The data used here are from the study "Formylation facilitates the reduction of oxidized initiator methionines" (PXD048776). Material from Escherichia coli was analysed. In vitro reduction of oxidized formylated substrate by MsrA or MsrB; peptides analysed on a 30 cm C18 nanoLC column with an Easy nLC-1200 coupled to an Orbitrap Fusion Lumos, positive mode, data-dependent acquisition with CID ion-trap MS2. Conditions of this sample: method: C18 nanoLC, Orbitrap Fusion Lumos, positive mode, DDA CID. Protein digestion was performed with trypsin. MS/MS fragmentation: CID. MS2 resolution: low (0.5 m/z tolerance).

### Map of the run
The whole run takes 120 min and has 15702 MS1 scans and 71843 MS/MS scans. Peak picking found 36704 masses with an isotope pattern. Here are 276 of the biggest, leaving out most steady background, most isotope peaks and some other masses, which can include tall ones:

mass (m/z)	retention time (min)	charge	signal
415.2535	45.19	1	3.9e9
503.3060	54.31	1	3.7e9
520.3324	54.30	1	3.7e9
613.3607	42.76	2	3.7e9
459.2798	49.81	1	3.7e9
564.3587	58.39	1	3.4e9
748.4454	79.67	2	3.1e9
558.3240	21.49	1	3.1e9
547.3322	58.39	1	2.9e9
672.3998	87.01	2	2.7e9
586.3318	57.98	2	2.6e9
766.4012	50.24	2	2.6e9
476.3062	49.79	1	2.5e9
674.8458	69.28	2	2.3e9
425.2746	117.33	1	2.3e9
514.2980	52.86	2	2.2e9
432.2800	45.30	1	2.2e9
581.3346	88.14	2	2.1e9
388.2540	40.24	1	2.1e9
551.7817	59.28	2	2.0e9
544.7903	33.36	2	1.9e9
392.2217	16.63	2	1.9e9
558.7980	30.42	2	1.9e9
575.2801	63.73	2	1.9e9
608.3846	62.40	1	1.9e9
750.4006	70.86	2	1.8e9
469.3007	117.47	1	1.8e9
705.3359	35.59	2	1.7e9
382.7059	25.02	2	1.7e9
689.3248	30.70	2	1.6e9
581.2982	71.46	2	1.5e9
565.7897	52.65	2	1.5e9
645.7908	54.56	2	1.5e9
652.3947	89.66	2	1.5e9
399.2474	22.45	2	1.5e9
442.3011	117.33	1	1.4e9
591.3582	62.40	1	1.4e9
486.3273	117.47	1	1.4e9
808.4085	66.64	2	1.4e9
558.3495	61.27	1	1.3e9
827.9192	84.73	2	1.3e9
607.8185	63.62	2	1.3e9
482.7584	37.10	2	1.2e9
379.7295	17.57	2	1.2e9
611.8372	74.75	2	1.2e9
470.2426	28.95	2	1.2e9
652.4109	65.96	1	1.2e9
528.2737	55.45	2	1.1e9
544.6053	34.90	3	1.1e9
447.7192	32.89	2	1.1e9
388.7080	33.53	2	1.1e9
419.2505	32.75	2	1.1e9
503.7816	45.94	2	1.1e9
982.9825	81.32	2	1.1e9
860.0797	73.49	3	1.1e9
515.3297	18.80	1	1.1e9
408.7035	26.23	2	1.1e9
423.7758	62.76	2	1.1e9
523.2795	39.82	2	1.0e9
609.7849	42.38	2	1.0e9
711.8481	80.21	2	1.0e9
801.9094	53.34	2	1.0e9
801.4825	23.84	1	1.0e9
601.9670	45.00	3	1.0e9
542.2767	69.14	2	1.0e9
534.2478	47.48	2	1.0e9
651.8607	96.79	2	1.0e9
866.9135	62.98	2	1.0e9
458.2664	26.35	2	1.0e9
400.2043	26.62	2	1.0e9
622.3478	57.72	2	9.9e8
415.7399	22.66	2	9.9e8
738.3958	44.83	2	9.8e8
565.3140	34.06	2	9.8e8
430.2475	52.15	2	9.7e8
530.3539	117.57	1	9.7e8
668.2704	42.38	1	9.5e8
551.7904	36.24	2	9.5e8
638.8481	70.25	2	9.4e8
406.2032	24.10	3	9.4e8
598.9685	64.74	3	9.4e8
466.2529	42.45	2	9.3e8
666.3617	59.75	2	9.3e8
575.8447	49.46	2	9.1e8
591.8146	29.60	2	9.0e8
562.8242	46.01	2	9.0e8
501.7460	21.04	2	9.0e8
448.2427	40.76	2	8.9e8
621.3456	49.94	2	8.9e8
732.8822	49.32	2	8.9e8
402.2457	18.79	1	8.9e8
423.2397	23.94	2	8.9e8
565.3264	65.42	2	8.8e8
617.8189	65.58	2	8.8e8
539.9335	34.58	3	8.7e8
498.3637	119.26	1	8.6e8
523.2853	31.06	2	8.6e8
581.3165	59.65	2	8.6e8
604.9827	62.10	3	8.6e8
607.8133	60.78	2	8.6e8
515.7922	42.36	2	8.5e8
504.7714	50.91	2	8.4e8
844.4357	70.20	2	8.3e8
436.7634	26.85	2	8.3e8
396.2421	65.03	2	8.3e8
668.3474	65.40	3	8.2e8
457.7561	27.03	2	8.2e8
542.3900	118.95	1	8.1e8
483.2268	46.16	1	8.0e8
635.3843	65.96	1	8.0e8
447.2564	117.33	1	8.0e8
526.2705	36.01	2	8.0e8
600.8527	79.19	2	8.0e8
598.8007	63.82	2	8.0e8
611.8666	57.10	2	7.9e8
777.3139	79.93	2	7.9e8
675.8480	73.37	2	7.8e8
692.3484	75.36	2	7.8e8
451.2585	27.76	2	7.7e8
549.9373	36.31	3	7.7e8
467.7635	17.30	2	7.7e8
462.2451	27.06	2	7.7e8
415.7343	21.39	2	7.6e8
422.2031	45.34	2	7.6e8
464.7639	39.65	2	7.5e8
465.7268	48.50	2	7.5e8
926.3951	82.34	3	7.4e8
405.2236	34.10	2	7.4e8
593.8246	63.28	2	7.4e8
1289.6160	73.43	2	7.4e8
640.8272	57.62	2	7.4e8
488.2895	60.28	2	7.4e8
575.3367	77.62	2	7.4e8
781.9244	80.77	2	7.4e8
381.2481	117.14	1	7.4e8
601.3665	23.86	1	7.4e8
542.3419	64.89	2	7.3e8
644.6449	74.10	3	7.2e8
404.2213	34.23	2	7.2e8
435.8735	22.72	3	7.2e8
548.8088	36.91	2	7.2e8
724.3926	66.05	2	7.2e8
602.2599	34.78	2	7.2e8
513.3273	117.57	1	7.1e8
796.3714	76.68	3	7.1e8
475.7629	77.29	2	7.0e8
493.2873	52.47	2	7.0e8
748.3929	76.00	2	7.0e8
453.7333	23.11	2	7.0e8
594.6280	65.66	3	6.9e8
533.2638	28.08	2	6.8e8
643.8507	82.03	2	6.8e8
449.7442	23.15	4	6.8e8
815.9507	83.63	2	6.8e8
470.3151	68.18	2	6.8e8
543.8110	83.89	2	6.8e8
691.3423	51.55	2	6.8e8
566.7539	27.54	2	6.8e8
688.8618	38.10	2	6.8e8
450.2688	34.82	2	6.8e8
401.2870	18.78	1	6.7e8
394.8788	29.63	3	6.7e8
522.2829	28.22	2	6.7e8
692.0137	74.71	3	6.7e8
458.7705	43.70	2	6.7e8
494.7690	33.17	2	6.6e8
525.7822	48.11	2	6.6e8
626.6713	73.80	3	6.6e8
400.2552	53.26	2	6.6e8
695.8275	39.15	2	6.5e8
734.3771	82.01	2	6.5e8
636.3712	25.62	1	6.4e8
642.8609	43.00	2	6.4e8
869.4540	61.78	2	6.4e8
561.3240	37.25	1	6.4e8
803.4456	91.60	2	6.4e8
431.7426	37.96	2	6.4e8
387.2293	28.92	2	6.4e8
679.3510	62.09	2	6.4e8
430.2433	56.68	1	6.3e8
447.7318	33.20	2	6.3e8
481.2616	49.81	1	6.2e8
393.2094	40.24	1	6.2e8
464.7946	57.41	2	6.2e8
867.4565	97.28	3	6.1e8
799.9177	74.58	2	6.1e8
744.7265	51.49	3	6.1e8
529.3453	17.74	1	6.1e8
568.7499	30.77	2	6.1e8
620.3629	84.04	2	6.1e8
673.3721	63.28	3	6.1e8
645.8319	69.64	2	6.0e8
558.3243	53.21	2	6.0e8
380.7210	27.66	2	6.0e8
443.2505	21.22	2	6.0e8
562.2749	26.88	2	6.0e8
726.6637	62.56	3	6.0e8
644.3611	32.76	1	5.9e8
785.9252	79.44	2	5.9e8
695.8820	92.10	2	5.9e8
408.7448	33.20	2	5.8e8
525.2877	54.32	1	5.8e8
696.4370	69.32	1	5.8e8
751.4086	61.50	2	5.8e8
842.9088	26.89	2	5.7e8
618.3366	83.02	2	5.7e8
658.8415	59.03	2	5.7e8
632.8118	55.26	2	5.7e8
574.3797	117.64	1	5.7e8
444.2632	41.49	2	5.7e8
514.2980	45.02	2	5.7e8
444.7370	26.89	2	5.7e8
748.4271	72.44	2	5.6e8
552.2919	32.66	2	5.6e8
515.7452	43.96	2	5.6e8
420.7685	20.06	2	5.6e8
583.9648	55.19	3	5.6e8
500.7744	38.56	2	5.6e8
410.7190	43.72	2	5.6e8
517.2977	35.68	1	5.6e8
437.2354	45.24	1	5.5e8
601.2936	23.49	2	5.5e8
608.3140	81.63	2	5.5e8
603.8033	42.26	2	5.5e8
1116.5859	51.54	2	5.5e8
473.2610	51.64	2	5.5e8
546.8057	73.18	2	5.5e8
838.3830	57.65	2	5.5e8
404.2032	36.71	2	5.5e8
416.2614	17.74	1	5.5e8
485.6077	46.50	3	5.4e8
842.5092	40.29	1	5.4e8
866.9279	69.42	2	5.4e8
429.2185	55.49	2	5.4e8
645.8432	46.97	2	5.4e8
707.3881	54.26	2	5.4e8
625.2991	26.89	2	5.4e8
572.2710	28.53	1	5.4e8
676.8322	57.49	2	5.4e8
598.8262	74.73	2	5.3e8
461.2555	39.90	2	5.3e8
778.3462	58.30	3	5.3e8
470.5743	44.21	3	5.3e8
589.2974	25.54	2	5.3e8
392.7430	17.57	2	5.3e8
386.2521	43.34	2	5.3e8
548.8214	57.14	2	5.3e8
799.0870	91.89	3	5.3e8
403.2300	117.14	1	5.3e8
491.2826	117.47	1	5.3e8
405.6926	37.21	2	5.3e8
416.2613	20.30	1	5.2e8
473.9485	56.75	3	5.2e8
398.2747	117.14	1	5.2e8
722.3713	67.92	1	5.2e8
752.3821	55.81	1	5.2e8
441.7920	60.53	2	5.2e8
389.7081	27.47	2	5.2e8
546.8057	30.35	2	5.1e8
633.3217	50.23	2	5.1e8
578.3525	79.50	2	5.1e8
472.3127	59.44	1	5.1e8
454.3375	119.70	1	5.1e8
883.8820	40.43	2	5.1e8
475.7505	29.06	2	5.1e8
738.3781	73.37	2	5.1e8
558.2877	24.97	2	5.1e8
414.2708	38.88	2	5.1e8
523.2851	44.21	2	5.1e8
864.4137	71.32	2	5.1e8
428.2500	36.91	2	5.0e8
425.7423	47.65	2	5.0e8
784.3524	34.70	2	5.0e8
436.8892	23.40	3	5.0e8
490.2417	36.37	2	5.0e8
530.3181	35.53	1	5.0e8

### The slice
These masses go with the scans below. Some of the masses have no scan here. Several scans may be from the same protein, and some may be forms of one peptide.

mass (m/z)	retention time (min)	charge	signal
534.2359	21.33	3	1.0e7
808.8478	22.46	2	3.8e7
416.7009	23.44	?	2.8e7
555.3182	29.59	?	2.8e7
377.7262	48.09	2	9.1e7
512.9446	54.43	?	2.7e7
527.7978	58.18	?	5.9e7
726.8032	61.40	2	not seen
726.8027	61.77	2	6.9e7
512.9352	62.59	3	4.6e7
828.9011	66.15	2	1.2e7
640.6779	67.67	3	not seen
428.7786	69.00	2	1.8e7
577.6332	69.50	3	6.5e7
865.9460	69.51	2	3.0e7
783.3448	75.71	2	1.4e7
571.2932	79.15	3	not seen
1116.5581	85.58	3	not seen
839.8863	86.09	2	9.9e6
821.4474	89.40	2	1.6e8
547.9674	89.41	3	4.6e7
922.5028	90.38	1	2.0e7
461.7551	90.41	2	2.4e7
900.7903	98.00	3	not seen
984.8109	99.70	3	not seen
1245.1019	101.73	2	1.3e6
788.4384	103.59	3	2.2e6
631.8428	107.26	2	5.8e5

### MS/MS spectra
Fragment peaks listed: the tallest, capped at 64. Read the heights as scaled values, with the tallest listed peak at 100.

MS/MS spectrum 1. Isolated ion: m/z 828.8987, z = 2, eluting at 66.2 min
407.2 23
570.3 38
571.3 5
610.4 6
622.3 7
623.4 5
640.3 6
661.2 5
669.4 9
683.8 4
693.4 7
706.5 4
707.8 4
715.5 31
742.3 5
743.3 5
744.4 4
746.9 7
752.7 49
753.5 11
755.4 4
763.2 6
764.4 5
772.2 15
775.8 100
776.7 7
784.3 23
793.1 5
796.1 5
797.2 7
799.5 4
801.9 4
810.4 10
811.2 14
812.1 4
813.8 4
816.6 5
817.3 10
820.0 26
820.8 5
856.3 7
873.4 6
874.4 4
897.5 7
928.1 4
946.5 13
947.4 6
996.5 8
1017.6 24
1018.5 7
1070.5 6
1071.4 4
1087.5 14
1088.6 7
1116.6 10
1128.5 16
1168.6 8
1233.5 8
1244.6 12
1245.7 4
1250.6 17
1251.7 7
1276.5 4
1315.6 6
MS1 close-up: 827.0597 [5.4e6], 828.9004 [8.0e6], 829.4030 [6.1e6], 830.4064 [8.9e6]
Peak labels: y4+ 570.3; y12++ 715.5; parent-H2O++ 820.0; y3+ 407.2; y6+ 784.3; b11+ 1250.6; y13++ 772.2; b10+ 1087.5; y5+ 669.4; y10+ 1168.6; y8+ 996.5; b11-NH3+ 1233.5; b10+ 13C 1088.6; y7+ 897.5; b8-NH3+ 856.3; b11+ 13C 1251.7; b8+ 873.4; y11+ 1315.6; b10-NH3+ 1070.5; b7-NH3+ 743.3; y4+ 13C 571.3; b7-H2O+ 742.3; b6+ 661.2; b10-NH3+ 13C 1071.4; b8+ 13C 874.4
Sequences that fit:
1. NLNM(+15.99)GDVIDVYPYK - 0.99
Protein: Aconitate hydratase B (acnB, P36683)

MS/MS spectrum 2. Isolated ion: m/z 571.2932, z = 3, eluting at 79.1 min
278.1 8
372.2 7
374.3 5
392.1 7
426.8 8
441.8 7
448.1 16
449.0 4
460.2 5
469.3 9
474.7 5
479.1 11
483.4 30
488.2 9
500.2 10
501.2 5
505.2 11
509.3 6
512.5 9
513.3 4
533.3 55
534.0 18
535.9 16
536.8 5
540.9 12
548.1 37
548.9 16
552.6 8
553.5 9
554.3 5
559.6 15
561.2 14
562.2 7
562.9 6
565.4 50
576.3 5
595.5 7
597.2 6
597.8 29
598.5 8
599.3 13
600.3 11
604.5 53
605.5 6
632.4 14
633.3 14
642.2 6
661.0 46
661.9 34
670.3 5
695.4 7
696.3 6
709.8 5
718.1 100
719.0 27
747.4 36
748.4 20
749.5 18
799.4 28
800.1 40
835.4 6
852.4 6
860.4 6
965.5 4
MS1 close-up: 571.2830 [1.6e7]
Peak labels: y13++ 718.1; y14+++ 533.3; y11++ 604.5; parent-H2O+++ 565.4; y12++ 661.0; y7+ 747.4; b9++ 483.4; y14++ 799.4; y7+ 13C 748.4; y10++ 535.9; y4+ 448.1; y6+ 632.4; y5+ 561.2; b10++ 540.9; b5+ 505.2; y13+++ or y9-NH3++ 479.1; b5-NH3+ 488.2; b8++ 426.8; b3+ 278.1; b4+ 392.1; y8+ 860.4; b6+ 642.2; b8+ 852.4; b11++ 576.3; y4+ 13C 449.0; b9+ 965.5
Sequences that fit:
1. GGYNIHPLIDALDDAK - 0.99
Protein: Aconitate hydratase B (acnB, P36683)

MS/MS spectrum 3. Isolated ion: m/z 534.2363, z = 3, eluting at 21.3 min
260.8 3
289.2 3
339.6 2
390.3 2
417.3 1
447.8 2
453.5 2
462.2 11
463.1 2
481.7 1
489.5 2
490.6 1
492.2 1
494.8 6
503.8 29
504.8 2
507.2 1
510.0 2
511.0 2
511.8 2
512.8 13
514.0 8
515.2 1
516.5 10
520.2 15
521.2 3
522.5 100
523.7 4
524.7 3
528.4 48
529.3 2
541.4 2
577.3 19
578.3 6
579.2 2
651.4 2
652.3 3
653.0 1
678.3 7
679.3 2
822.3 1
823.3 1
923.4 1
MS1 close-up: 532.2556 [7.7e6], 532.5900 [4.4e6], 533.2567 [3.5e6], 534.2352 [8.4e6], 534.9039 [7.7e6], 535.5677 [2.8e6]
Peak labels: parent-H2O+++ 528.4; b10-H2O++ 503.8; y5+ 577.3; y4+ 520.2; b10++ 512.8; b9++ 462.2; y6+ 678.3; y5+ 13C 578.3; y4+ 13C 521.2; y5++ 289.2; y4++ 260.8; y8++ 447.8; y6++ 339.6; b11++ 541.4; y6+ 13C 679.3
Sequences that fit:
1. M(+15.99)TSVGSQDTTGPM(+15.99)TR - 0.99
Protein: Aconitate hydratase B (acnB, P36683)

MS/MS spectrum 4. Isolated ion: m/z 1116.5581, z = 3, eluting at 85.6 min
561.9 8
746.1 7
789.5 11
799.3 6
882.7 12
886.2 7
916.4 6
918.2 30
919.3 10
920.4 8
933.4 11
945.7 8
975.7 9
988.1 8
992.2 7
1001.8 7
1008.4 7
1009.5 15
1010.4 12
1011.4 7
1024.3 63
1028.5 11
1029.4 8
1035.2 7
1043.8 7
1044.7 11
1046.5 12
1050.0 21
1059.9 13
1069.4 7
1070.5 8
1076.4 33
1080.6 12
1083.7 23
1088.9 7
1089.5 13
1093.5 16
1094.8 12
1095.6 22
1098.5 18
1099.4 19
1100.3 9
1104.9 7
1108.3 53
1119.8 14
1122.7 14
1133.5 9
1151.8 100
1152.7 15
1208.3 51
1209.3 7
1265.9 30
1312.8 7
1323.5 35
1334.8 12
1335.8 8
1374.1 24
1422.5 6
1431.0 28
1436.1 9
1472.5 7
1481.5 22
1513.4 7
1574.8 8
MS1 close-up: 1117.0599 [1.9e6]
Peak labels: y21++ 1151.8; y18++ 1024.3; y20++ 1108.3; y22++ 1208.3; y24++ 1323.5; y23++ 1265.9; y16++ 918.2; y26++ 1431.0; y25++ 1374.1; y30+++ 1083.7; y27++ 1481.5; y29+++ 1050.0; y9+ 1009.5; y10+ 1122.7; y19++ 1059.9; y12+ 1334.8; y15++ or y24+++ 882.7; y9+ 13C 1010.4; b10+ 1046.5; b9+ 933.4; y14++ 789.5; b10-H2O+ 1028.5; b27++ 1436.1; y17++ 975.7; b11+ 1133.5; y10++ 561.9; y27+++ 988.1; y12+ 13C 1335.8; y13++ 746.1; b17++ 886.2; y27-H2O++ 1472.5; y7+ 799.3
Sequences that fit:
1. VTGETNTDDLSPAPDAWSRPDIPLHALAM(+15.99)LK - 0.99
Protein: Aconitate hydratase B (acnB, P36683)

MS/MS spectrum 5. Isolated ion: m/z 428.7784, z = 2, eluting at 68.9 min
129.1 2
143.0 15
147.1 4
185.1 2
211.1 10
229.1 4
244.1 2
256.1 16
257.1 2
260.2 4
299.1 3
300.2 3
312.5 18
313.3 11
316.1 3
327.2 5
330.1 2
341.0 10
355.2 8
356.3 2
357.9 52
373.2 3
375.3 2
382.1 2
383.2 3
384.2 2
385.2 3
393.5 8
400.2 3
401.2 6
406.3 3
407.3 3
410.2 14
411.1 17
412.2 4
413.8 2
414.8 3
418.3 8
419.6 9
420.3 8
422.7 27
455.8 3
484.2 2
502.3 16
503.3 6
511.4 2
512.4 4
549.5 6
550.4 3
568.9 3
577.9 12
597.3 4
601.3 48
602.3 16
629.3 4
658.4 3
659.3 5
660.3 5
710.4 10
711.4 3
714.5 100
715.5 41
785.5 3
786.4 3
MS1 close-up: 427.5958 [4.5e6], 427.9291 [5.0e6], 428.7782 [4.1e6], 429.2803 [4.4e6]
Peak labels: y6+ 714.5; y6++ 357.9; y5+ 601.3; y6+ 13C 715.5; b3+ 256.1; y4+ 502.3; y5+ 13C 602.3; b2+ 143.0; b7+ 710.4; parent-H2O++ 419.6; y7++ 393.5; y4+ 13C 503.3; a4+ 327.2; y2+ 260.2; b6+ 597.3; y1+ 147.1; b7+ 13C 711.4; y7+ 785.5; y3+ 373.2; y1-H2O+ 129.1
Sequences that fit:
1. AALVELLK - 0.99
Protein: Aconitate hydratase B (acnB, P36683)

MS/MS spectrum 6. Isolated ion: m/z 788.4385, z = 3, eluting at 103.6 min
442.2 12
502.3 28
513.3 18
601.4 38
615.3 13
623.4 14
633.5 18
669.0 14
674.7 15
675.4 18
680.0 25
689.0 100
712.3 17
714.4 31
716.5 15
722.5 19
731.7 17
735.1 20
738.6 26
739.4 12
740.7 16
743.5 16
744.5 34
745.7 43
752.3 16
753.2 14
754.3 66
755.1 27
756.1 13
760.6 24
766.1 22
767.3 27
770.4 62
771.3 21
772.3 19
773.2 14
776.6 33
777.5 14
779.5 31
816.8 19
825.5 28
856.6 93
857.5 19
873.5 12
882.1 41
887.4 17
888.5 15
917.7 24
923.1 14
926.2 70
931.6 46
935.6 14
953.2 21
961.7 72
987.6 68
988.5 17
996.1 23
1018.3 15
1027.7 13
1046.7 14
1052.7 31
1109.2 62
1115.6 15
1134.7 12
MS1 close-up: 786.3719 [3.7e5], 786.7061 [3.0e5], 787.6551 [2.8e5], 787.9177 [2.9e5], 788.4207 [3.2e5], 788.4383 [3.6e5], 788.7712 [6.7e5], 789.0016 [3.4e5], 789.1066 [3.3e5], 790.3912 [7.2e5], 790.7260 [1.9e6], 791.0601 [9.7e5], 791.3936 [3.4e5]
Against scan 5, the neutral mass is about 1506.75 Da heavier. Recurring here: scan 5's y4+, y5+ and y6+.
Peak labels: b14++ 689.0; y8+ 856.6; y18++ 961.7; y17++ 926.2; y9+ 987.6; b15++ 754.3; b22++ 1109.2; b19++ 931.6; b18++ 882.1; y5+ 601.4; b21++ 1052.7; y6+ 714.4; b17++ 825.5; y4+ 502.3; b14-H2O++ 680.0; b20++ 996.1; y8+ 13C 857.5; b6+ 513.3; y9+ 13C 988.5; y19++ 1018.3; y10+ 1115.6; y20++ 1046.7; y11++ 615.3; b12+ 1134.7; b5+ 442.2
Sequences that fit:
1. AAEGIAPKPLDANQMAALVELLK - 0.99
Protein: Aconitate hydratase B (acnB, P36683)

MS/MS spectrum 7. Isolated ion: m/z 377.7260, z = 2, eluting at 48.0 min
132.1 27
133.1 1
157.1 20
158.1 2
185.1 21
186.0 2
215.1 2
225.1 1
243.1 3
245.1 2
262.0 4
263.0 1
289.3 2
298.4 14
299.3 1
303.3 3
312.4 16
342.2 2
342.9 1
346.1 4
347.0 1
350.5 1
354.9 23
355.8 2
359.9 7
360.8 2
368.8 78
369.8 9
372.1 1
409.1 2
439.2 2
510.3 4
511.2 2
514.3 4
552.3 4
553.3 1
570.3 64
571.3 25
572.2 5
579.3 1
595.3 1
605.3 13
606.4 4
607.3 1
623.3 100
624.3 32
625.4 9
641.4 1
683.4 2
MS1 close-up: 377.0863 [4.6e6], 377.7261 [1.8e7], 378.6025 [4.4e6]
Peak labels: b6+ 623.3; parent-H2O++ 368.8; y5+ 570.3; b6+ 13C 624.3; y1+ 132.1; y5+ 13C 571.3; b2+ 185.1; a2+ 157.1; b6++ 312.4; b6-H2O+ 605.3; y3+ 346.1; b5+ 510.3; y5-H2O+ 552.3; b6-H2O+ 13C 606.4; y6++ 342.2; b5+ 13C 511.2; y5-H2O+ 13C 553.3
Sequences that fit:
1. ALSHTLL - 0.98
Protein: Aconitate hydratase B (acnB, P36683)

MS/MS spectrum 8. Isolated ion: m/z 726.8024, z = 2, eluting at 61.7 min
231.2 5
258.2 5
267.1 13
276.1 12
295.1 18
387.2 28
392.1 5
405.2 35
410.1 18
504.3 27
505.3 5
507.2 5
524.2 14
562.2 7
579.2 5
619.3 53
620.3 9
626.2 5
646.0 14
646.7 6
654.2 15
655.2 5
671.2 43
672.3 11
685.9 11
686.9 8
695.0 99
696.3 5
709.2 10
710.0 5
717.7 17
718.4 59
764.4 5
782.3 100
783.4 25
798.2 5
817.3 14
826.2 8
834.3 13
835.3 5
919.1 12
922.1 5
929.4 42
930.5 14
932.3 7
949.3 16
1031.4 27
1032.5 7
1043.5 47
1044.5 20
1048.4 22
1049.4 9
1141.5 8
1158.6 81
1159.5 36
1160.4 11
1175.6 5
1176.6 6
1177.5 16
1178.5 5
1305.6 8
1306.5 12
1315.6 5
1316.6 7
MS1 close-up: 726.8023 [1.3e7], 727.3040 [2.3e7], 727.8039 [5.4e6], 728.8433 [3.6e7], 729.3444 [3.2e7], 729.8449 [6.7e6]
Peak labels: y6+ 782.3; y9+ 1158.6; y5+ 619.3; y8+ 1043.5; b5+ 671.2; y7+ 929.4; y9+ 13C 1159.5; y3+ 405.2; y3-H2O+ 387.2; b8-NH3+ 1031.4; y4+ 504.3; y6+ 13C 783.4; b8+ 1048.4; y8+ 13C 1044.5; b3+ 410.1; b2+ 295.1; parent-H2O++ 717.7; b9+ 1177.5; b7+ 949.3; b5-NH3+ 654.2; b4+ 524.2; y7+ 13C 930.5; b6-NH3+ 817.3; a2+ 267.1; b6+ 834.3; b10+ 1306.5; y2+ 276.1; b5+ 13C 672.3; b8+ 13C 1049.4; y5+ 13C 620.3; y10+ 1305.6; y9-NH3+ 1141.5; b7-NH3+ 932.3; b8-NH3+ 13C 1032.5; b3-H2O+ 392.1; b6+ 13C 835.3; y2-H2O+ 258.2; b9+ 13C 1178.5; b4-NH3+ 507.2; b5-NH3+ 13C 655.2; y6-H2O+ 764.4; y4+ 13C 505.3
Sequences that fit:
1. M(+15.99)FDNFYDVEEK - 0.99
Protein: Aconitate hydratase B (acnB, P36683)

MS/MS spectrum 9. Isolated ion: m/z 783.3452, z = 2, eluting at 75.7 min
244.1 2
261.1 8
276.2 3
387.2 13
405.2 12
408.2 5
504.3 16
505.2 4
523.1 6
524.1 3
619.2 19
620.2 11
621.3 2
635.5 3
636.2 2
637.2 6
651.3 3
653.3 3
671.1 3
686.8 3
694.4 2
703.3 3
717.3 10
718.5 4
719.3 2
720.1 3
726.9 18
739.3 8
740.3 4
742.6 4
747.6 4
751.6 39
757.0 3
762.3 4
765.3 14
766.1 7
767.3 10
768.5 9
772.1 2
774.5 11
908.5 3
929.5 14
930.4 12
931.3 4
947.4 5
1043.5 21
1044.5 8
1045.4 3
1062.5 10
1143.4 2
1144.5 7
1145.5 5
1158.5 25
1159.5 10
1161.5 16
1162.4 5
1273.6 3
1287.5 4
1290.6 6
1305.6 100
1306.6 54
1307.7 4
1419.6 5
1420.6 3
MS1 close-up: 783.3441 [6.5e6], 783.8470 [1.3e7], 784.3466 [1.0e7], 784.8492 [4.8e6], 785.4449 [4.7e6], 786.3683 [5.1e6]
Compared with scan 8, the neutral mass is about 113.09 Da heavier. The peaks in common include that scan's y2+, y3+, y4+, y7+, y8+, y9+ and y10+. Shifted by that mass: that scan's b2+ to 408.2 (b3+ here), b3+ to 523.1 (b4+ here), b4+ to 637.2 (b5+ here), b6+ to 947.4 (b7+ here), b7+ to 1062.5 (b8+ here).
Peak labels: y10+ 1305.6; y10+ 13C 1306.6; y9+ 1158.5; y8+ 1043.5; b5-H2O+ or y5+ 619.2; y11++ 726.9; y4+ 504.3; b9+ 1161.5; y7+ 929.5; y6-NH3+ 765.3; y3-H2O+ 387.2; y3+ 405.2; parent-H2O++ 774.5; y9+ 13C 1159.5; b8+ 1062.5; b6-NH3+ 767.3; y8+ 13C 1044.5; b2+ 261.1; b9-NH3+ 1144.5; b4+ 523.1; b10+ 1290.6; b5+ 637.2; b7+ 947.4; b3+ 408.2; b11+ 1419.6; b9-NH3+ 13C 1145.5; b9+ 13C 1162.4; y10-H2O+ 1287.5; y2+ 276.2; b10-NH3+ 1273.6; y10++ 653.3; b4+ 13C 524.1; b11+ 13C 1420.6; b9-H2O+ 1143.4
Sequences that fit:
1. LM(+15.99)FDNFYDVEEK - 0.99
Protein: Aconitate hydratase B (acnB, P36683)

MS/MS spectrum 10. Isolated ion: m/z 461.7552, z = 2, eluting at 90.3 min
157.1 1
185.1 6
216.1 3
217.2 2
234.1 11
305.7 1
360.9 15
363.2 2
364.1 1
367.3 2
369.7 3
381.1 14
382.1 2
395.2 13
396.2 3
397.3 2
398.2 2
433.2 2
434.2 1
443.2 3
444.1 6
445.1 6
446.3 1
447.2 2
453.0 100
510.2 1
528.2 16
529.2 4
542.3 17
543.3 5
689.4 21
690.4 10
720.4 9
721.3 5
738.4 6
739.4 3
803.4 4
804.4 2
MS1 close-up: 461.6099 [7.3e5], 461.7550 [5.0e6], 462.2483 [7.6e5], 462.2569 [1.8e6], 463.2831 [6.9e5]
Peak labels: parent-H2O++ 453.0; b6+ 689.4; b5+ 542.3; y4+ 528.2; y3+ 381.1; b4+ 395.2; y2+ 234.1; b6+ 13C 690.4; y6-H2O+ 720.4; y6+ 738.4; b2+ 185.1; b5+ 13C 543.3; y4+ 13C 529.2; b7+ 803.4; y2-H2O+ 216.1; b4+ 13C 396.2; y6+ 13C 739.4; y3+ 13C 382.1; y3-H2O+ 363.2; b7+ 13C 804.4; a2+ 157.1; y4-H2O+ 510.2
Sequences that fit:
1. IAPIFFNT - 0.99
Protein: Aconitate hydratase B (acnB, P36683)

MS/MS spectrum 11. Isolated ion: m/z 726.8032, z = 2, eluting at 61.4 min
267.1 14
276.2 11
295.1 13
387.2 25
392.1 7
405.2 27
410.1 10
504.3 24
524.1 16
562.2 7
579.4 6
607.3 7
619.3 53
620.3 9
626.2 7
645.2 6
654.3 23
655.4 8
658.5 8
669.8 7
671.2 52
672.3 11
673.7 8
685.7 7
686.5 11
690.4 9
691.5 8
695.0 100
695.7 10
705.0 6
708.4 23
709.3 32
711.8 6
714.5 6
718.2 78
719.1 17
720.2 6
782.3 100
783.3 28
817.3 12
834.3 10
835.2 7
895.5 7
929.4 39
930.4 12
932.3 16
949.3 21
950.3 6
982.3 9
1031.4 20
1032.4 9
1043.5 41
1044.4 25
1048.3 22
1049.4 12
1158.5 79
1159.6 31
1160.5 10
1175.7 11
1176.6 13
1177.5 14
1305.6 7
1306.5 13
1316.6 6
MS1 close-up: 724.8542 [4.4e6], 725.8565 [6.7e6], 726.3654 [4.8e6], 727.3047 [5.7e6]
Same precursor as scan 8 and at about the same time. Recurring here: that scan's y3+, y4+, y5+, y6+, y7+, y8+, y9+ and y10+.
Peak labels: y6+ 782.3; y9+ 1158.5; parent-H2O++ 718.2; y5+ 619.3; b5+ 671.2; y8+ 1043.5; y7+ 929.4; y9+ 13C 1159.6; y6+ 13C 783.3; y3+ 405.2; y3-H2O+ 387.2; y8+ 13C 1044.4; y4+ 504.3; b5-NH3+ 654.3; b8+ 1048.3; b7+ 949.3; b8-NH3+ 1031.4; b4+ 524.1; b7-NH3+ 932.3; b9+ 1177.5; a2+ 267.1; b2+ 295.1; b10+ 1306.5; y7+ 13C 930.4; b8+ 13C 1049.4; b6-NH3+ 817.3; y2+ 276.2; b5+ 13C 672.3; b6+ 834.3; b3+ 410.1; b8-NH3+ 13C 1032.4; y5+ 13C 620.3; b5-NH3+ 13C 655.4; b3-H2O+ 392.1; y10+ 1305.6; b6+ 13C 835.2; b7+ 13C 950.3
Sequences that fit:
1. M(+15.99)FDNFYDVEEK - 0.99
Protein: Aconitate hydratase B (acnB, P36683)

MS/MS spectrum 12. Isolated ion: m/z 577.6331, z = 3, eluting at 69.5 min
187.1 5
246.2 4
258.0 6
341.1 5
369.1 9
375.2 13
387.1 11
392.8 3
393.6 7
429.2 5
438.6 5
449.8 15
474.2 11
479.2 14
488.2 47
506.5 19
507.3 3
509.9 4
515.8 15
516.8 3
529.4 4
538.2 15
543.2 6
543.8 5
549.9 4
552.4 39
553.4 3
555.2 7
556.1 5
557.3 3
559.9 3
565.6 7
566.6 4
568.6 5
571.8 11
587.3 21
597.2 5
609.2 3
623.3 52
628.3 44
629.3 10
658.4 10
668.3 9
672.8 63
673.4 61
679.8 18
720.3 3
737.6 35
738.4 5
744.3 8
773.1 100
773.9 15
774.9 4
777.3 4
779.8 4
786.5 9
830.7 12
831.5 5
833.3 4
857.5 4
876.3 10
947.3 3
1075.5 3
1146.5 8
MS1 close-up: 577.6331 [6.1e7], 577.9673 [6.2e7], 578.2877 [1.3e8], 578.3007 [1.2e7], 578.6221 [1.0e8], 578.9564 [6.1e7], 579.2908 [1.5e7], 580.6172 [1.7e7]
Peak labels: y13++ 773.1; y11++ 672.8; y6+ 628.3; b9++ 552.4; y12++ 737.6; y9++ 506.5; y13+++ 515.8; y8++ 449.8; y14++ 830.7; parent-H2O+++ 571.8; b4+ 387.1; b8++ 474.2; y6+ 13C 629.3; b4-H2O+ 369.1; b5-H2O+ 555.2; b3+ 258.0; b2+ 187.1; b7+ 833.3; b6+ 720.3; y7++ 392.8; b8+ 947.3
Sequences that fit:
1. ADAEWFLNRPALAEK - 0.99
Protein: Aconitate hydratase B (acnB, P36683)

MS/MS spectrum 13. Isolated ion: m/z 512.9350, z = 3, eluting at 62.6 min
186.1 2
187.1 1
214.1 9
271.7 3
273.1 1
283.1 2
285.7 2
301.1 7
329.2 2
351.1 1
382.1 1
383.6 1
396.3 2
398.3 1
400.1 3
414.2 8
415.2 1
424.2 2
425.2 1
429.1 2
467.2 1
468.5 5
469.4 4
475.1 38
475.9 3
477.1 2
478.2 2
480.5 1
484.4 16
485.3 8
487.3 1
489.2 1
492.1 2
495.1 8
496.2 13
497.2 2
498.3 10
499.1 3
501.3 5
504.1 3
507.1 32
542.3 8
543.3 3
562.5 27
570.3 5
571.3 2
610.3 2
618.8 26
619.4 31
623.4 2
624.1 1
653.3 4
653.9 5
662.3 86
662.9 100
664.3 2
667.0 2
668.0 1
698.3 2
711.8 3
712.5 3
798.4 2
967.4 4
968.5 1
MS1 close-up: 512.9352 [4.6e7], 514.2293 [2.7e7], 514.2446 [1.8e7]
Peak labels: y12++ 662.3; y13+++ 475.1; parent-H2O+++ 507.1; y10++ 562.5; y11++ 618.8; y9++ 484.4; b11++ 498.3; b3+ 214.1; y4+ 542.3; b5+ 414.2; b4+ 301.1; b6+ 570.3; y9+ 967.4; y13++ 711.8; y4+ 13C 543.3; y4++ 271.7; b6++ 285.7; b4-H2O+ 283.1; b6+ 13C 571.3; y9+ 13C 968.5; b5+ 13C 415.2
Sequences that fit:
1. GGVSLRPGDGVIHSW - 0.99
Protein: Aconitate hydratase B (acnB, P36683)

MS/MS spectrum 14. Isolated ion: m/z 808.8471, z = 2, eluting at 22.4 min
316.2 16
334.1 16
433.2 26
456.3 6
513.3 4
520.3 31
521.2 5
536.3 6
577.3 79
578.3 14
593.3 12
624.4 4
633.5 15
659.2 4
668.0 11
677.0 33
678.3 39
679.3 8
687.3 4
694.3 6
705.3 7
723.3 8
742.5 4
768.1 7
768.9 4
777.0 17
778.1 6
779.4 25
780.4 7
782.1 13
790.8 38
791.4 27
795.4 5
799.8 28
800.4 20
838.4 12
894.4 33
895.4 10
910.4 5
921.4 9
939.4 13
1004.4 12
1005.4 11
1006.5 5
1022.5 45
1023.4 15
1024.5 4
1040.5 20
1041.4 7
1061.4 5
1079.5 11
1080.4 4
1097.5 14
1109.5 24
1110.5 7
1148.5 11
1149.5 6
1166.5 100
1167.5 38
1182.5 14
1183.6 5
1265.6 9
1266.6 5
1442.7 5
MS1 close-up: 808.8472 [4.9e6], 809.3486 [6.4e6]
Compared with scan 3, this peptide measures about 15.99 Da heavier. The peaks in common include that scan's y4+, y5+ and y6+.
Peak labels: y11+ 1166.5; y5+ 577.3; y9+ 1022.5; y6+ 678.3; y11+ 13C 1167.5; y13++ 677.0; y8+ 894.4; y4+ 520.3; parent-H2O++ 799.8; b4-H2O+ 433.2; y7+ 779.4; y10+ 1109.5; b10+ 1040.5; b3-H2O+ 334.1; y12++ 633.5; b11+ 1097.5; y5+ 13C 578.3; b9+ 939.4; y9-H2O+ 1004.4; b8+ 838.4; y11-H2O+ 1148.5; y13-H2O++ 668.0; b11-H2O+ 1079.5; y8+ 13C 895.4; y12+ 1265.6; b9-H2O+ 921.4; y6+ 13C 679.3; b7+ 723.3; y10+ 13C 1110.5; b7-H2O+ 705.3; y7+ 13C 780.4; b10+ 13C 1041.4; b14+ 1442.7; y4+ 13C 521.2; y12+ 13C 1266.6; y12-H2O++ 624.4
Sequences that fit:
1. M(+31.99)TSVGSQDTTGPM(+15.99)TR - 0.80
Protein: Aconitate hydratase B (acnB, P36683), if the peptide is right

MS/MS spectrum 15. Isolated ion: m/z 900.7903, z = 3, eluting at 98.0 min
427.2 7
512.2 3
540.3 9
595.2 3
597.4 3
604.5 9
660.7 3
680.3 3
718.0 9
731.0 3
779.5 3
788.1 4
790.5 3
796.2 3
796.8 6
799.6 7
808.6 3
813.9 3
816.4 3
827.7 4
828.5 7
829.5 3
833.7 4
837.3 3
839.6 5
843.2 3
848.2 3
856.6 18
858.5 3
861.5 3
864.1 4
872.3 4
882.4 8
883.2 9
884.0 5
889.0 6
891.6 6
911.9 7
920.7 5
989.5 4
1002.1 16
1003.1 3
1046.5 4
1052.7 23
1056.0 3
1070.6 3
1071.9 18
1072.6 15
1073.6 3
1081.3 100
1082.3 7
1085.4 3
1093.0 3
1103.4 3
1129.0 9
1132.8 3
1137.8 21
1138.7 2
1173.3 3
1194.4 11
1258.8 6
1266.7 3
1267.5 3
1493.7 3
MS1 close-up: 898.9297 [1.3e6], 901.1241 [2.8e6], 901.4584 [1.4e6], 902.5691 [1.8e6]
Against scan 2, this peptide measures about 988.49 Da heavier. Shared peaks include that scan's y11++, y13++ and y14++. Moved by the same mass: scan 2's b3+ to 1266.7 (b12+ here), b5+ to 1493.7 (b14+ here).
Peak labels: y20++ 1081.3; y19++ 1052.7; y21++ 1137.8; y20-H2O++ 1071.9; y16++ 856.6; y18++ 1002.1; y22++ 1194.4; y13++ 718.0; y21-NH3++ or y21-H2O++ 1129.0; b5+ 540.3; y11++ 604.5; y14++ 799.6; b4+ 427.2; y23++ 1258.8; b10+ 1046.5; b9+ 989.5; b12+ 1266.7; b6+ 597.4; b7-H2O+ 680.3; b8+ 861.5; b11+ 1103.4; b14+ 1493.7; b12+ 13C 1267.5
Sequences that fit:
1. AIELLGTM(+31.99)QGGYNIHPLIDALDDAK - 0.85
Protein: Aconitate hydratase B (acnB, P36683)

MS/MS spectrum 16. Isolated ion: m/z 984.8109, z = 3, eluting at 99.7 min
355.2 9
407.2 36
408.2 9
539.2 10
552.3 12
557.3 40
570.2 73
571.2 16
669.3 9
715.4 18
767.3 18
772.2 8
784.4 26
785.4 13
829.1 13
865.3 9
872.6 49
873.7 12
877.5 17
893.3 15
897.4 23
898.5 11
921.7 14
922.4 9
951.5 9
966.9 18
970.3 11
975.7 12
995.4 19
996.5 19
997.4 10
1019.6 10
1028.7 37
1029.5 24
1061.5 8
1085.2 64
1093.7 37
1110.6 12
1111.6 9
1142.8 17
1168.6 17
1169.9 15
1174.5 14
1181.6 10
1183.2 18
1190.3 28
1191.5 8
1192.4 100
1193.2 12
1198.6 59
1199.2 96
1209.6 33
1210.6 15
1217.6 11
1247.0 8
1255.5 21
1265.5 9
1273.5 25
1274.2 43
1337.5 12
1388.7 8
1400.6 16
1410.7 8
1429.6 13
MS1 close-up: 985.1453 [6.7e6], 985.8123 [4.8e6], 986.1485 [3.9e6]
Relative to scan 1, the neutral mass is about 1295.63 Da heavier. Shared peaks include scan 1's y4+, y5+, y6+, y7+, y8+, y10+, y12++ and y13++.
Peak labels: b23++ 1192.4; y4+ 570.2; b21++ 1085.2; y21++ 1198.6; y15++ 872.6; b6+ 557.3; b20++ or y18++ 1028.7; y19++ 1093.7; y3+ 407.2; b12+ 1209.6; y6+ 784.4; b24++ 1273.5; y7+ 897.4; y8+ 996.5; b10+ 995.4; b8+ or y6-NH3+ 767.3; y12++ 715.4; b23-H2O++ 1183.2; y10+ 1168.6; b22++ 1142.8; y4+ 13C 571.2; b12+ 13C 1210.6; y6+ 13C 785.4; y12+ 1429.6; y14++ 829.1; b11+ 1110.6; y7+ 13C 898.5; b6-H2O+ 539.2; b20-H2O++ 1019.6; y8+ 13C 997.4; b4-H2O+ 355.2; y5+ 669.3; y3+ 13C 408.2; y16++ 922.4; y13++ 772.2; b14+ 1410.7
Sequences that fit:
1. EDAGALPIEVDVSNLNM(+15.99)GDVIDVYPYK - 0.99
Protein: Aconitate hydratase B (acnB, P36683)

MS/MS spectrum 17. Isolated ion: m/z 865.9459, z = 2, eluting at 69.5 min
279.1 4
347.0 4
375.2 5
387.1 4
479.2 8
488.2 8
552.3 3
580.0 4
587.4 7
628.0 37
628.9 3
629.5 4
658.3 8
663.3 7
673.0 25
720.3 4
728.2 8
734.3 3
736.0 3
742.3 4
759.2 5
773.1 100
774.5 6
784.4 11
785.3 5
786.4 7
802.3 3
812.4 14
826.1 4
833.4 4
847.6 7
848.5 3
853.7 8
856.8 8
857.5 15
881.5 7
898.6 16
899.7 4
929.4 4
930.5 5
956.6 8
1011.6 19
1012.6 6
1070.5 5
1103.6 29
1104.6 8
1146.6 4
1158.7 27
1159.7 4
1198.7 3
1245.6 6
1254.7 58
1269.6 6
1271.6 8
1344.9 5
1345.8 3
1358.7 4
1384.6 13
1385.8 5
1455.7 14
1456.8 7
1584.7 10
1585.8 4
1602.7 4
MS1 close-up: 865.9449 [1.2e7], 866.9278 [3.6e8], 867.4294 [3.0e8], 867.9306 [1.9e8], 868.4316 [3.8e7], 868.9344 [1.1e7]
Same neutral mass as scan 12, in a different charge state and at about the same time. Recurring here: scan 12's b4+, b6+, b7+, y6+, y11++ and y13++.
Peak labels: y13++ 773.1; b11-NH3+ 1254.7; y6+ 628.0; b9+ 1103.6; y10+ 1158.7; y11++ 673.0; y9+ 1011.6; y8+ 898.6; b13+ 1455.7; b12+ 1384.6; y7+ 784.4; b14+ 1584.7; b11+ 1271.6; b13++ or y12-H2O++ 728.2; b9+ 13C 1104.6; y8-NH3+ 881.5; y9+ 13C 1012.6; y11+ 1344.9; b8-NH3+ 930.5; b12+ 13C 1385.8; y7+ 13C 785.3; y10+ 13C 1159.7; b6+ 720.3; y10++ 580.0; y3+ 347.0; b7+ 833.4; b14+ 13C 1585.8; b4+ 387.1; b8-H2O+ 929.4; y8+ 13C 899.7; y11+ 13C 1345.8; y6+ 13C 628.9
Sequences that fit:
1. ADAEWFLNRPALAEK - 0.99
Protein: Aconitate hydratase B (acnB, P36683)

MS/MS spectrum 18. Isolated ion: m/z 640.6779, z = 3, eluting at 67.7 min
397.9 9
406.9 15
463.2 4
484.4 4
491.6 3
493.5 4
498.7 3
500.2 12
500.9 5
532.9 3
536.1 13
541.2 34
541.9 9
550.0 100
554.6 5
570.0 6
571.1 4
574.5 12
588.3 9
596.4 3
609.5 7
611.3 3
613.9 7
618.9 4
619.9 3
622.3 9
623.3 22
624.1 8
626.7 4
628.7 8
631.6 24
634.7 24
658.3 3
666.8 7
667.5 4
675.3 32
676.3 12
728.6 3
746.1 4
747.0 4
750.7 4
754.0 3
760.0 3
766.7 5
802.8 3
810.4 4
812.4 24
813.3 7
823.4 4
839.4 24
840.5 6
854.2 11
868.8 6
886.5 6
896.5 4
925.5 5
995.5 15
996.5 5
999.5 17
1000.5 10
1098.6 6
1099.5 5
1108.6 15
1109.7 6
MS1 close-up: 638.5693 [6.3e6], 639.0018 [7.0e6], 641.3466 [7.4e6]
Relative to scan 13, the neutral mass is about 383.23 Da heavier. Shifted by that mass, divided by the ion's charge: that scan's y4+ to 925.5 (y7+ here), y4++ to 463.2 (y7++ here), y10++ to 754.0 (y13++ here), y11++ to 810.4 (y14++ here), y12++ to 854.2 (y15++ here).
Peak labels: y9++ 541.2; y5+ 675.3; parent-H2O+++ 634.7; y6+ 812.4; b9+ 839.4; b13++ 623.3; b12+ 1108.6; b11+ 995.5; y6++ 406.9; y5+ 13C 676.3; y15++ 854.2; y4+ 588.3; y6+ 13C 813.3; b12+ 13C 1109.7; b9+ 13C 840.5; y7+ 925.5; b11+ 13C 996.5; y7++ 463.2; b10+ 896.5; y14++ 810.4; y13++ 754.0; b15++ 760.0
Sequences that fit:
1. GGVSLRPGDGVIHSWLNR - 0.99
Protein: Aconitate hydratase B (acnB, P36683)

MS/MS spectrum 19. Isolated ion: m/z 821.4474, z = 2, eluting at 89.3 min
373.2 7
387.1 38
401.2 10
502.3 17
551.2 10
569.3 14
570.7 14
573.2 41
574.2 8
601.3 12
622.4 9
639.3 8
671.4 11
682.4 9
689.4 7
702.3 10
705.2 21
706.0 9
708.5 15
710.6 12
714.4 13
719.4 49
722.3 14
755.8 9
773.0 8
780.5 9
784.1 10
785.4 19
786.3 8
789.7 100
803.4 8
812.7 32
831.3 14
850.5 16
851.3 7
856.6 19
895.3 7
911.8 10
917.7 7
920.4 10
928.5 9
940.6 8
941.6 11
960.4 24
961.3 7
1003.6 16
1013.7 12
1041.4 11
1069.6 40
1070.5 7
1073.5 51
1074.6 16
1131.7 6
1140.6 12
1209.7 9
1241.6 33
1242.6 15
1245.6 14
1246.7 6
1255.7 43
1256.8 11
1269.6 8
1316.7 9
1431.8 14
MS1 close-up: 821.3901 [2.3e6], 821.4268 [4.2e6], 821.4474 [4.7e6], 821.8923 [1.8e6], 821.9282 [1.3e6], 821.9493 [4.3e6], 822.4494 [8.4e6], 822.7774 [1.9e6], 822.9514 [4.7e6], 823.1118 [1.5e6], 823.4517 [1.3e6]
Compared with scan 6, the neutral mass is about 721.41 Da lighter. Recurring here: that scan's y4+, y5+, y6+ and y8+.
Peak labels: a12+ 1241.6; parent-H2O++ 812.7; y8+ 856.6; y7+ 785.4; y4+ 502.3; y9+ 1003.6; y11+ 1245.6; y13+ 1431.8; y6+ 714.4; b11+ 1140.6; y5+ 601.3; b10+ 1041.4; b9+ 928.5; y12+ 1316.7; b6-NH3+ 622.4; y14++ 773.0; b7+ 786.3; b12+ 1269.6; b6+ 639.3; y3+ 373.2; y11+ 13C 1246.7; y10+ 1131.7
Sequences that fit:
1. PLDANQM(+15.99)AALVELLK - 0.99
Protein: Aconitate hydratase B (acnB, P36683)

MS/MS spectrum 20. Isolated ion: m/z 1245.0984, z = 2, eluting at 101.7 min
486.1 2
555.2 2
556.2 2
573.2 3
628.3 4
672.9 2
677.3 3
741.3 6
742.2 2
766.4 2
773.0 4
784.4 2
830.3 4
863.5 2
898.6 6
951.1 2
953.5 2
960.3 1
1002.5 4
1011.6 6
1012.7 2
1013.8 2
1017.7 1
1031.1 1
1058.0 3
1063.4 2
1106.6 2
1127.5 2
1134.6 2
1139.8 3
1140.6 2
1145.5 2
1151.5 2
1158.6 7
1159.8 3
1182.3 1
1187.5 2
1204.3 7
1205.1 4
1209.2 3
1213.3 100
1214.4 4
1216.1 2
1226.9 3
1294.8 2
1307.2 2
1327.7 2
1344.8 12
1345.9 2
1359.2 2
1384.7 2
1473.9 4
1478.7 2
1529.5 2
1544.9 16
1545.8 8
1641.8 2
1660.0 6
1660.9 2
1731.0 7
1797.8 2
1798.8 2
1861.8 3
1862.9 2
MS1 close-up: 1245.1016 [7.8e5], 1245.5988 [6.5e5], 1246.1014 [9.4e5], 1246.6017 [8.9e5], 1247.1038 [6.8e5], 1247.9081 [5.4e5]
Against scan 12, the neutral mass is about 758.30 Da heavier. Shared peaks include scan 12's y6+ and y13++. Moved by the same mass: scan 12's b4+ to 1145.5 (b10+ here).
Peak labels: y13+ 1544.9; y11+ 1344.8; y13+ 13C 1545.8; y10+ 1158.6; y15+ 1731.0; y14+ 1660.0; y9+ 1011.6; b6-H2O+ 741.3; y8+ 898.6; y13++ 773.0; y6+ 628.3; y17++ 1002.5; y12+ 1473.9; b7+ 830.3; b5+ 573.2; b15+ 1861.8; y10+ 13C 1159.8; y11+ 13C 1345.9; b5-H2O+ 555.2; b10-H2O+ 1127.5; y7+ 784.4; b15+ 13C 1862.9; y9+ 13C 1012.7; y14+ 13C 1660.9; b10+ 1145.5
Sequences that fit:
1. (-17.03)-QVM(+15.99)QSWADAEWFLNRPALAEK - 0.99
Protein: Aconitate hydratase B (acnB, P36683)

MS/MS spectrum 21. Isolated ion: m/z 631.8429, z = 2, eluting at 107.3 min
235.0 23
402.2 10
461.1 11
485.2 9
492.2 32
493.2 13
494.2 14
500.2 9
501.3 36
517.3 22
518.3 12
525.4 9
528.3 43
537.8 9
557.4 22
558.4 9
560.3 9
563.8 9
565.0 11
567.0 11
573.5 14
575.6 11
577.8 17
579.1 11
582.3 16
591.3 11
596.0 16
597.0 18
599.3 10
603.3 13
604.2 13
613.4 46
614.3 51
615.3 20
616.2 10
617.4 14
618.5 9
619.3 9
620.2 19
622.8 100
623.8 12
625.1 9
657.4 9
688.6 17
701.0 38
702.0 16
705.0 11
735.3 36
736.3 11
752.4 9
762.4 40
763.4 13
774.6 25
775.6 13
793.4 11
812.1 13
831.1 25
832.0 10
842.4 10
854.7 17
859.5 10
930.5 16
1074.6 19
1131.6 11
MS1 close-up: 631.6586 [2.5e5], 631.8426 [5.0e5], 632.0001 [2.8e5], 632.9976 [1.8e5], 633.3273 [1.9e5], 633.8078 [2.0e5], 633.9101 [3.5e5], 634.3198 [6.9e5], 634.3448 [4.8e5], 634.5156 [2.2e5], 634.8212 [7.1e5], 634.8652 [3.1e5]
Peak labels: parent-H2O++ 622.8; b5+ 528.3; b7+ 762.4; y8+ 735.3; y6+ 501.3; b11+ 1074.6; b9+ 930.5; b7+ 13C 763.4; y8+ 13C 736.3; b12+ 1131.6; b8+ 859.5; a5+ 500.2
Sequences that fit:
1. FPIGISFPAGSGL - 0.99
Protein: Aconitate hydratase B (acnB, P36683)

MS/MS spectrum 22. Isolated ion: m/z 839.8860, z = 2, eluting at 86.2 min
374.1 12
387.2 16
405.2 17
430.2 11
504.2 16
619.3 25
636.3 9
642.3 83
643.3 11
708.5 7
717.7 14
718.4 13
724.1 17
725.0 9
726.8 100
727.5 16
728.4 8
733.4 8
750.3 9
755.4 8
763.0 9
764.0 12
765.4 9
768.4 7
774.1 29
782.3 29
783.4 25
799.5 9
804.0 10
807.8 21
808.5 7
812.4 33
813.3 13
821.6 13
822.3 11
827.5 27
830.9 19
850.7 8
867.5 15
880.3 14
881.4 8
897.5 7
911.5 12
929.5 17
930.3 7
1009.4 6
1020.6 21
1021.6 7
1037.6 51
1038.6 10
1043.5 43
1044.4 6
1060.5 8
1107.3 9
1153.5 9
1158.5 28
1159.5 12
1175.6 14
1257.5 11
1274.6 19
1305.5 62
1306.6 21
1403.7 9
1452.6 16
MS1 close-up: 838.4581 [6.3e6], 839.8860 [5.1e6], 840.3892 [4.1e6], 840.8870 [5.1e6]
Relative to scan 9, the neutral mass is about 113.08 Da heavier. The peaks in common include that scan's y3+, y4+, y7+, y8+, y9+, y10+ and y11++. Moved by the same mass: that scan's b2+ to 374.1 (b3+ here), b4+ to 636.3 (b5+ here), b5+ to 750.3 (b6+ here), b7+ to 1060.5 (b8+ here), b8+ to 1175.6 (b9+ here).
Peak labels: y11++ 726.8; y10+ 1305.5; y8+ 1043.5; y6+ 782.3; y9+ 1158.5; y5+ 619.3; y10+ 13C 1306.6; parent-H2O++ 830.9; b10+ 1274.6; y7+ 929.5; y3+ 405.2; y3-H2O+ 387.2; y4+ 504.2; y11+ 1452.6; b7-NH3+ 880.3; b9+ 1175.6; b3+ 374.1; y9+ 13C 1159.5; b10-NH3+ 1257.5; y6-NH3+ 765.4; b5+ 636.3; b6+ 750.3; b11+ 1403.7; b8+ 1060.5; b7-NH3+ 13C 881.4; b6-NH3+ 733.4; y7+ 13C 930.3; b7+ 897.5; y8+ 13C 1044.4
Sequences that fit:
1. LLM(+15.99)FDNFYDVEEK - 0.99
Protein: Aconitate hydratase B (acnB, P36683)

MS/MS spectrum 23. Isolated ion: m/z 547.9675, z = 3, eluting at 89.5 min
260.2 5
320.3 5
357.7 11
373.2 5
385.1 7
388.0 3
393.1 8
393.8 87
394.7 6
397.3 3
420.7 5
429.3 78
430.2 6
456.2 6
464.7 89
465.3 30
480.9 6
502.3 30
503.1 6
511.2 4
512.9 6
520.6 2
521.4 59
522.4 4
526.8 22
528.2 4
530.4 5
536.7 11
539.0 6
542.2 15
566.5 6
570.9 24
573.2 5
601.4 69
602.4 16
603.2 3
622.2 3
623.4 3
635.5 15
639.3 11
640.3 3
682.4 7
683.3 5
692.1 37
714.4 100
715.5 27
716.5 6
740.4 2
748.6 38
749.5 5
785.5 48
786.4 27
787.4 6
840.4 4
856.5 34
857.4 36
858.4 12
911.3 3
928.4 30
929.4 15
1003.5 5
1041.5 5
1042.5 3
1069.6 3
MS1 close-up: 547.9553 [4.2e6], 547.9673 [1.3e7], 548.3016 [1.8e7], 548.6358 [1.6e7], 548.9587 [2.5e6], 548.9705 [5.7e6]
The same neutral mass as scan 19, in a different charge state and at about the same time. Shared peaks include that scan's b10+, y3+, y4+, y5+, y6+, y7+, y8+ and y9+.
Peak labels: y6+ 714.4; b9++ 464.7; y5+ 601.4; b10++ 521.4; y7+ 785.5; b14++ 748.6; b13++ 692.1; b8+ 857.4; y8+ 856.5; y4+ 502.3; b9+ 928.4; y7+ 13C 786.4; y6+ 13C 715.5; b11++ 570.9; y5+ 13C 602.4; parent-H2O+++ 542.2; b9+ 13C 929.4; b12++ 635.5; b8+ 13C 858.4; b6+ 639.3; y6++ 357.7; y7++ 393.1; y4+ 13C 503.1; y10++ 566.5; b10+ 1041.5; y9+ 1003.5; y3+ 373.2; y2+ 260.2; b8-NH3+ 840.4; b5+ 511.2; b10+ 13C 1042.5; b9-NH3+ 911.3; b4+ 397.3; b6+ 13C 640.3; y11++ 623.4; b6-NH3+ 622.2
Sequences that fit:
1. PLDANQM(+15.99)AALVELLK - 0.99
Protein: Aconitate hydratase B (acnB, P36683)

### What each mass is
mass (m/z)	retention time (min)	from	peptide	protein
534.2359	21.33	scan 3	M(+15.99)TSVGSQDTTGPM(+15.99)TR	acnB
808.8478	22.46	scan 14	M(+31.99)TSVGSQDTTGPM(+15.99)TR (uncertain)	acnB, if the peptide is right
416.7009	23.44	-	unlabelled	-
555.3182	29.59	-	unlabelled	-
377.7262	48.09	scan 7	ALSHTLL	acnB
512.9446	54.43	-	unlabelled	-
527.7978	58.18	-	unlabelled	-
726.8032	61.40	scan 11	M(+15.99)FDNFYDVEEK	acnB
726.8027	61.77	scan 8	M(+15.99)FDNFYDVEEK	acnB
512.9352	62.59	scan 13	GGVSLRPGDGVIHSW	acnB
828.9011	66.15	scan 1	NLNM(+15.99)GDVIDVYPYK	acnB
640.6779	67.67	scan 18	GGVSLRPGDGVIHSWLNR	acnB
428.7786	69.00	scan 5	AALVELLK	acnB
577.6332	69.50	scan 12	ADAEWFLNRPALAEK	acnB
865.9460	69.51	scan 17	ADAEWFLNRPALAEK	acnB
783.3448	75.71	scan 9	LM(+15.99)FDNFYDVEEK	acnB
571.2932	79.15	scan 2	GGYNIHPLIDALDDAK	acnB
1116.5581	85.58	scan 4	VTGETNTDDLSPAPDAWSRPDIPLHALAM(+15.99)LK	acnB
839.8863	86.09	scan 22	LLM(+15.99)FDNFYDVEEK	acnB
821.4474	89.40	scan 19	PLDANQM(+15.99)AALVELLK	acnB
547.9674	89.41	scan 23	PLDANQM(+15.99)AALVELLK	acnB
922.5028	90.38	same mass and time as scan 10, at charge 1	IAPIFFNT	acnB
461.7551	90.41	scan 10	IAPIFFNT	acnB
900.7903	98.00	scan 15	AIELLGTM(+31.99)QGGYNIHPLIDALDDAK	acnB
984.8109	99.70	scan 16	EDAGALPIEVDVSNLNM(+15.99)GDVIDVYPYK	acnB
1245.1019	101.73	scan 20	(-17.03)-QVM(+15.99)QSWADAEWFLNRPALAEK	acnB
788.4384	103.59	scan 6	AAEGIAPKPLDANQMAALVELLK	acnB
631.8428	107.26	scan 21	FPIGISFPAGSGL	acnB

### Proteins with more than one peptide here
- Scans 1, 2, 3, 4, 5, 6, 7, 8, 9, 10, 11, 12, 13, 15, 16, 17, 18, 19, 20, 21, 22 and 23: 19 peptides of Aconitate hydratase B (acnB, P36683). These scans cover residues 13-35, 86-110, 118-135, 145-165, 173-203, 278-285, 287-313, 408-422, 468-485 and 502-514 of its 865 residues. Scan 14 may belong here too.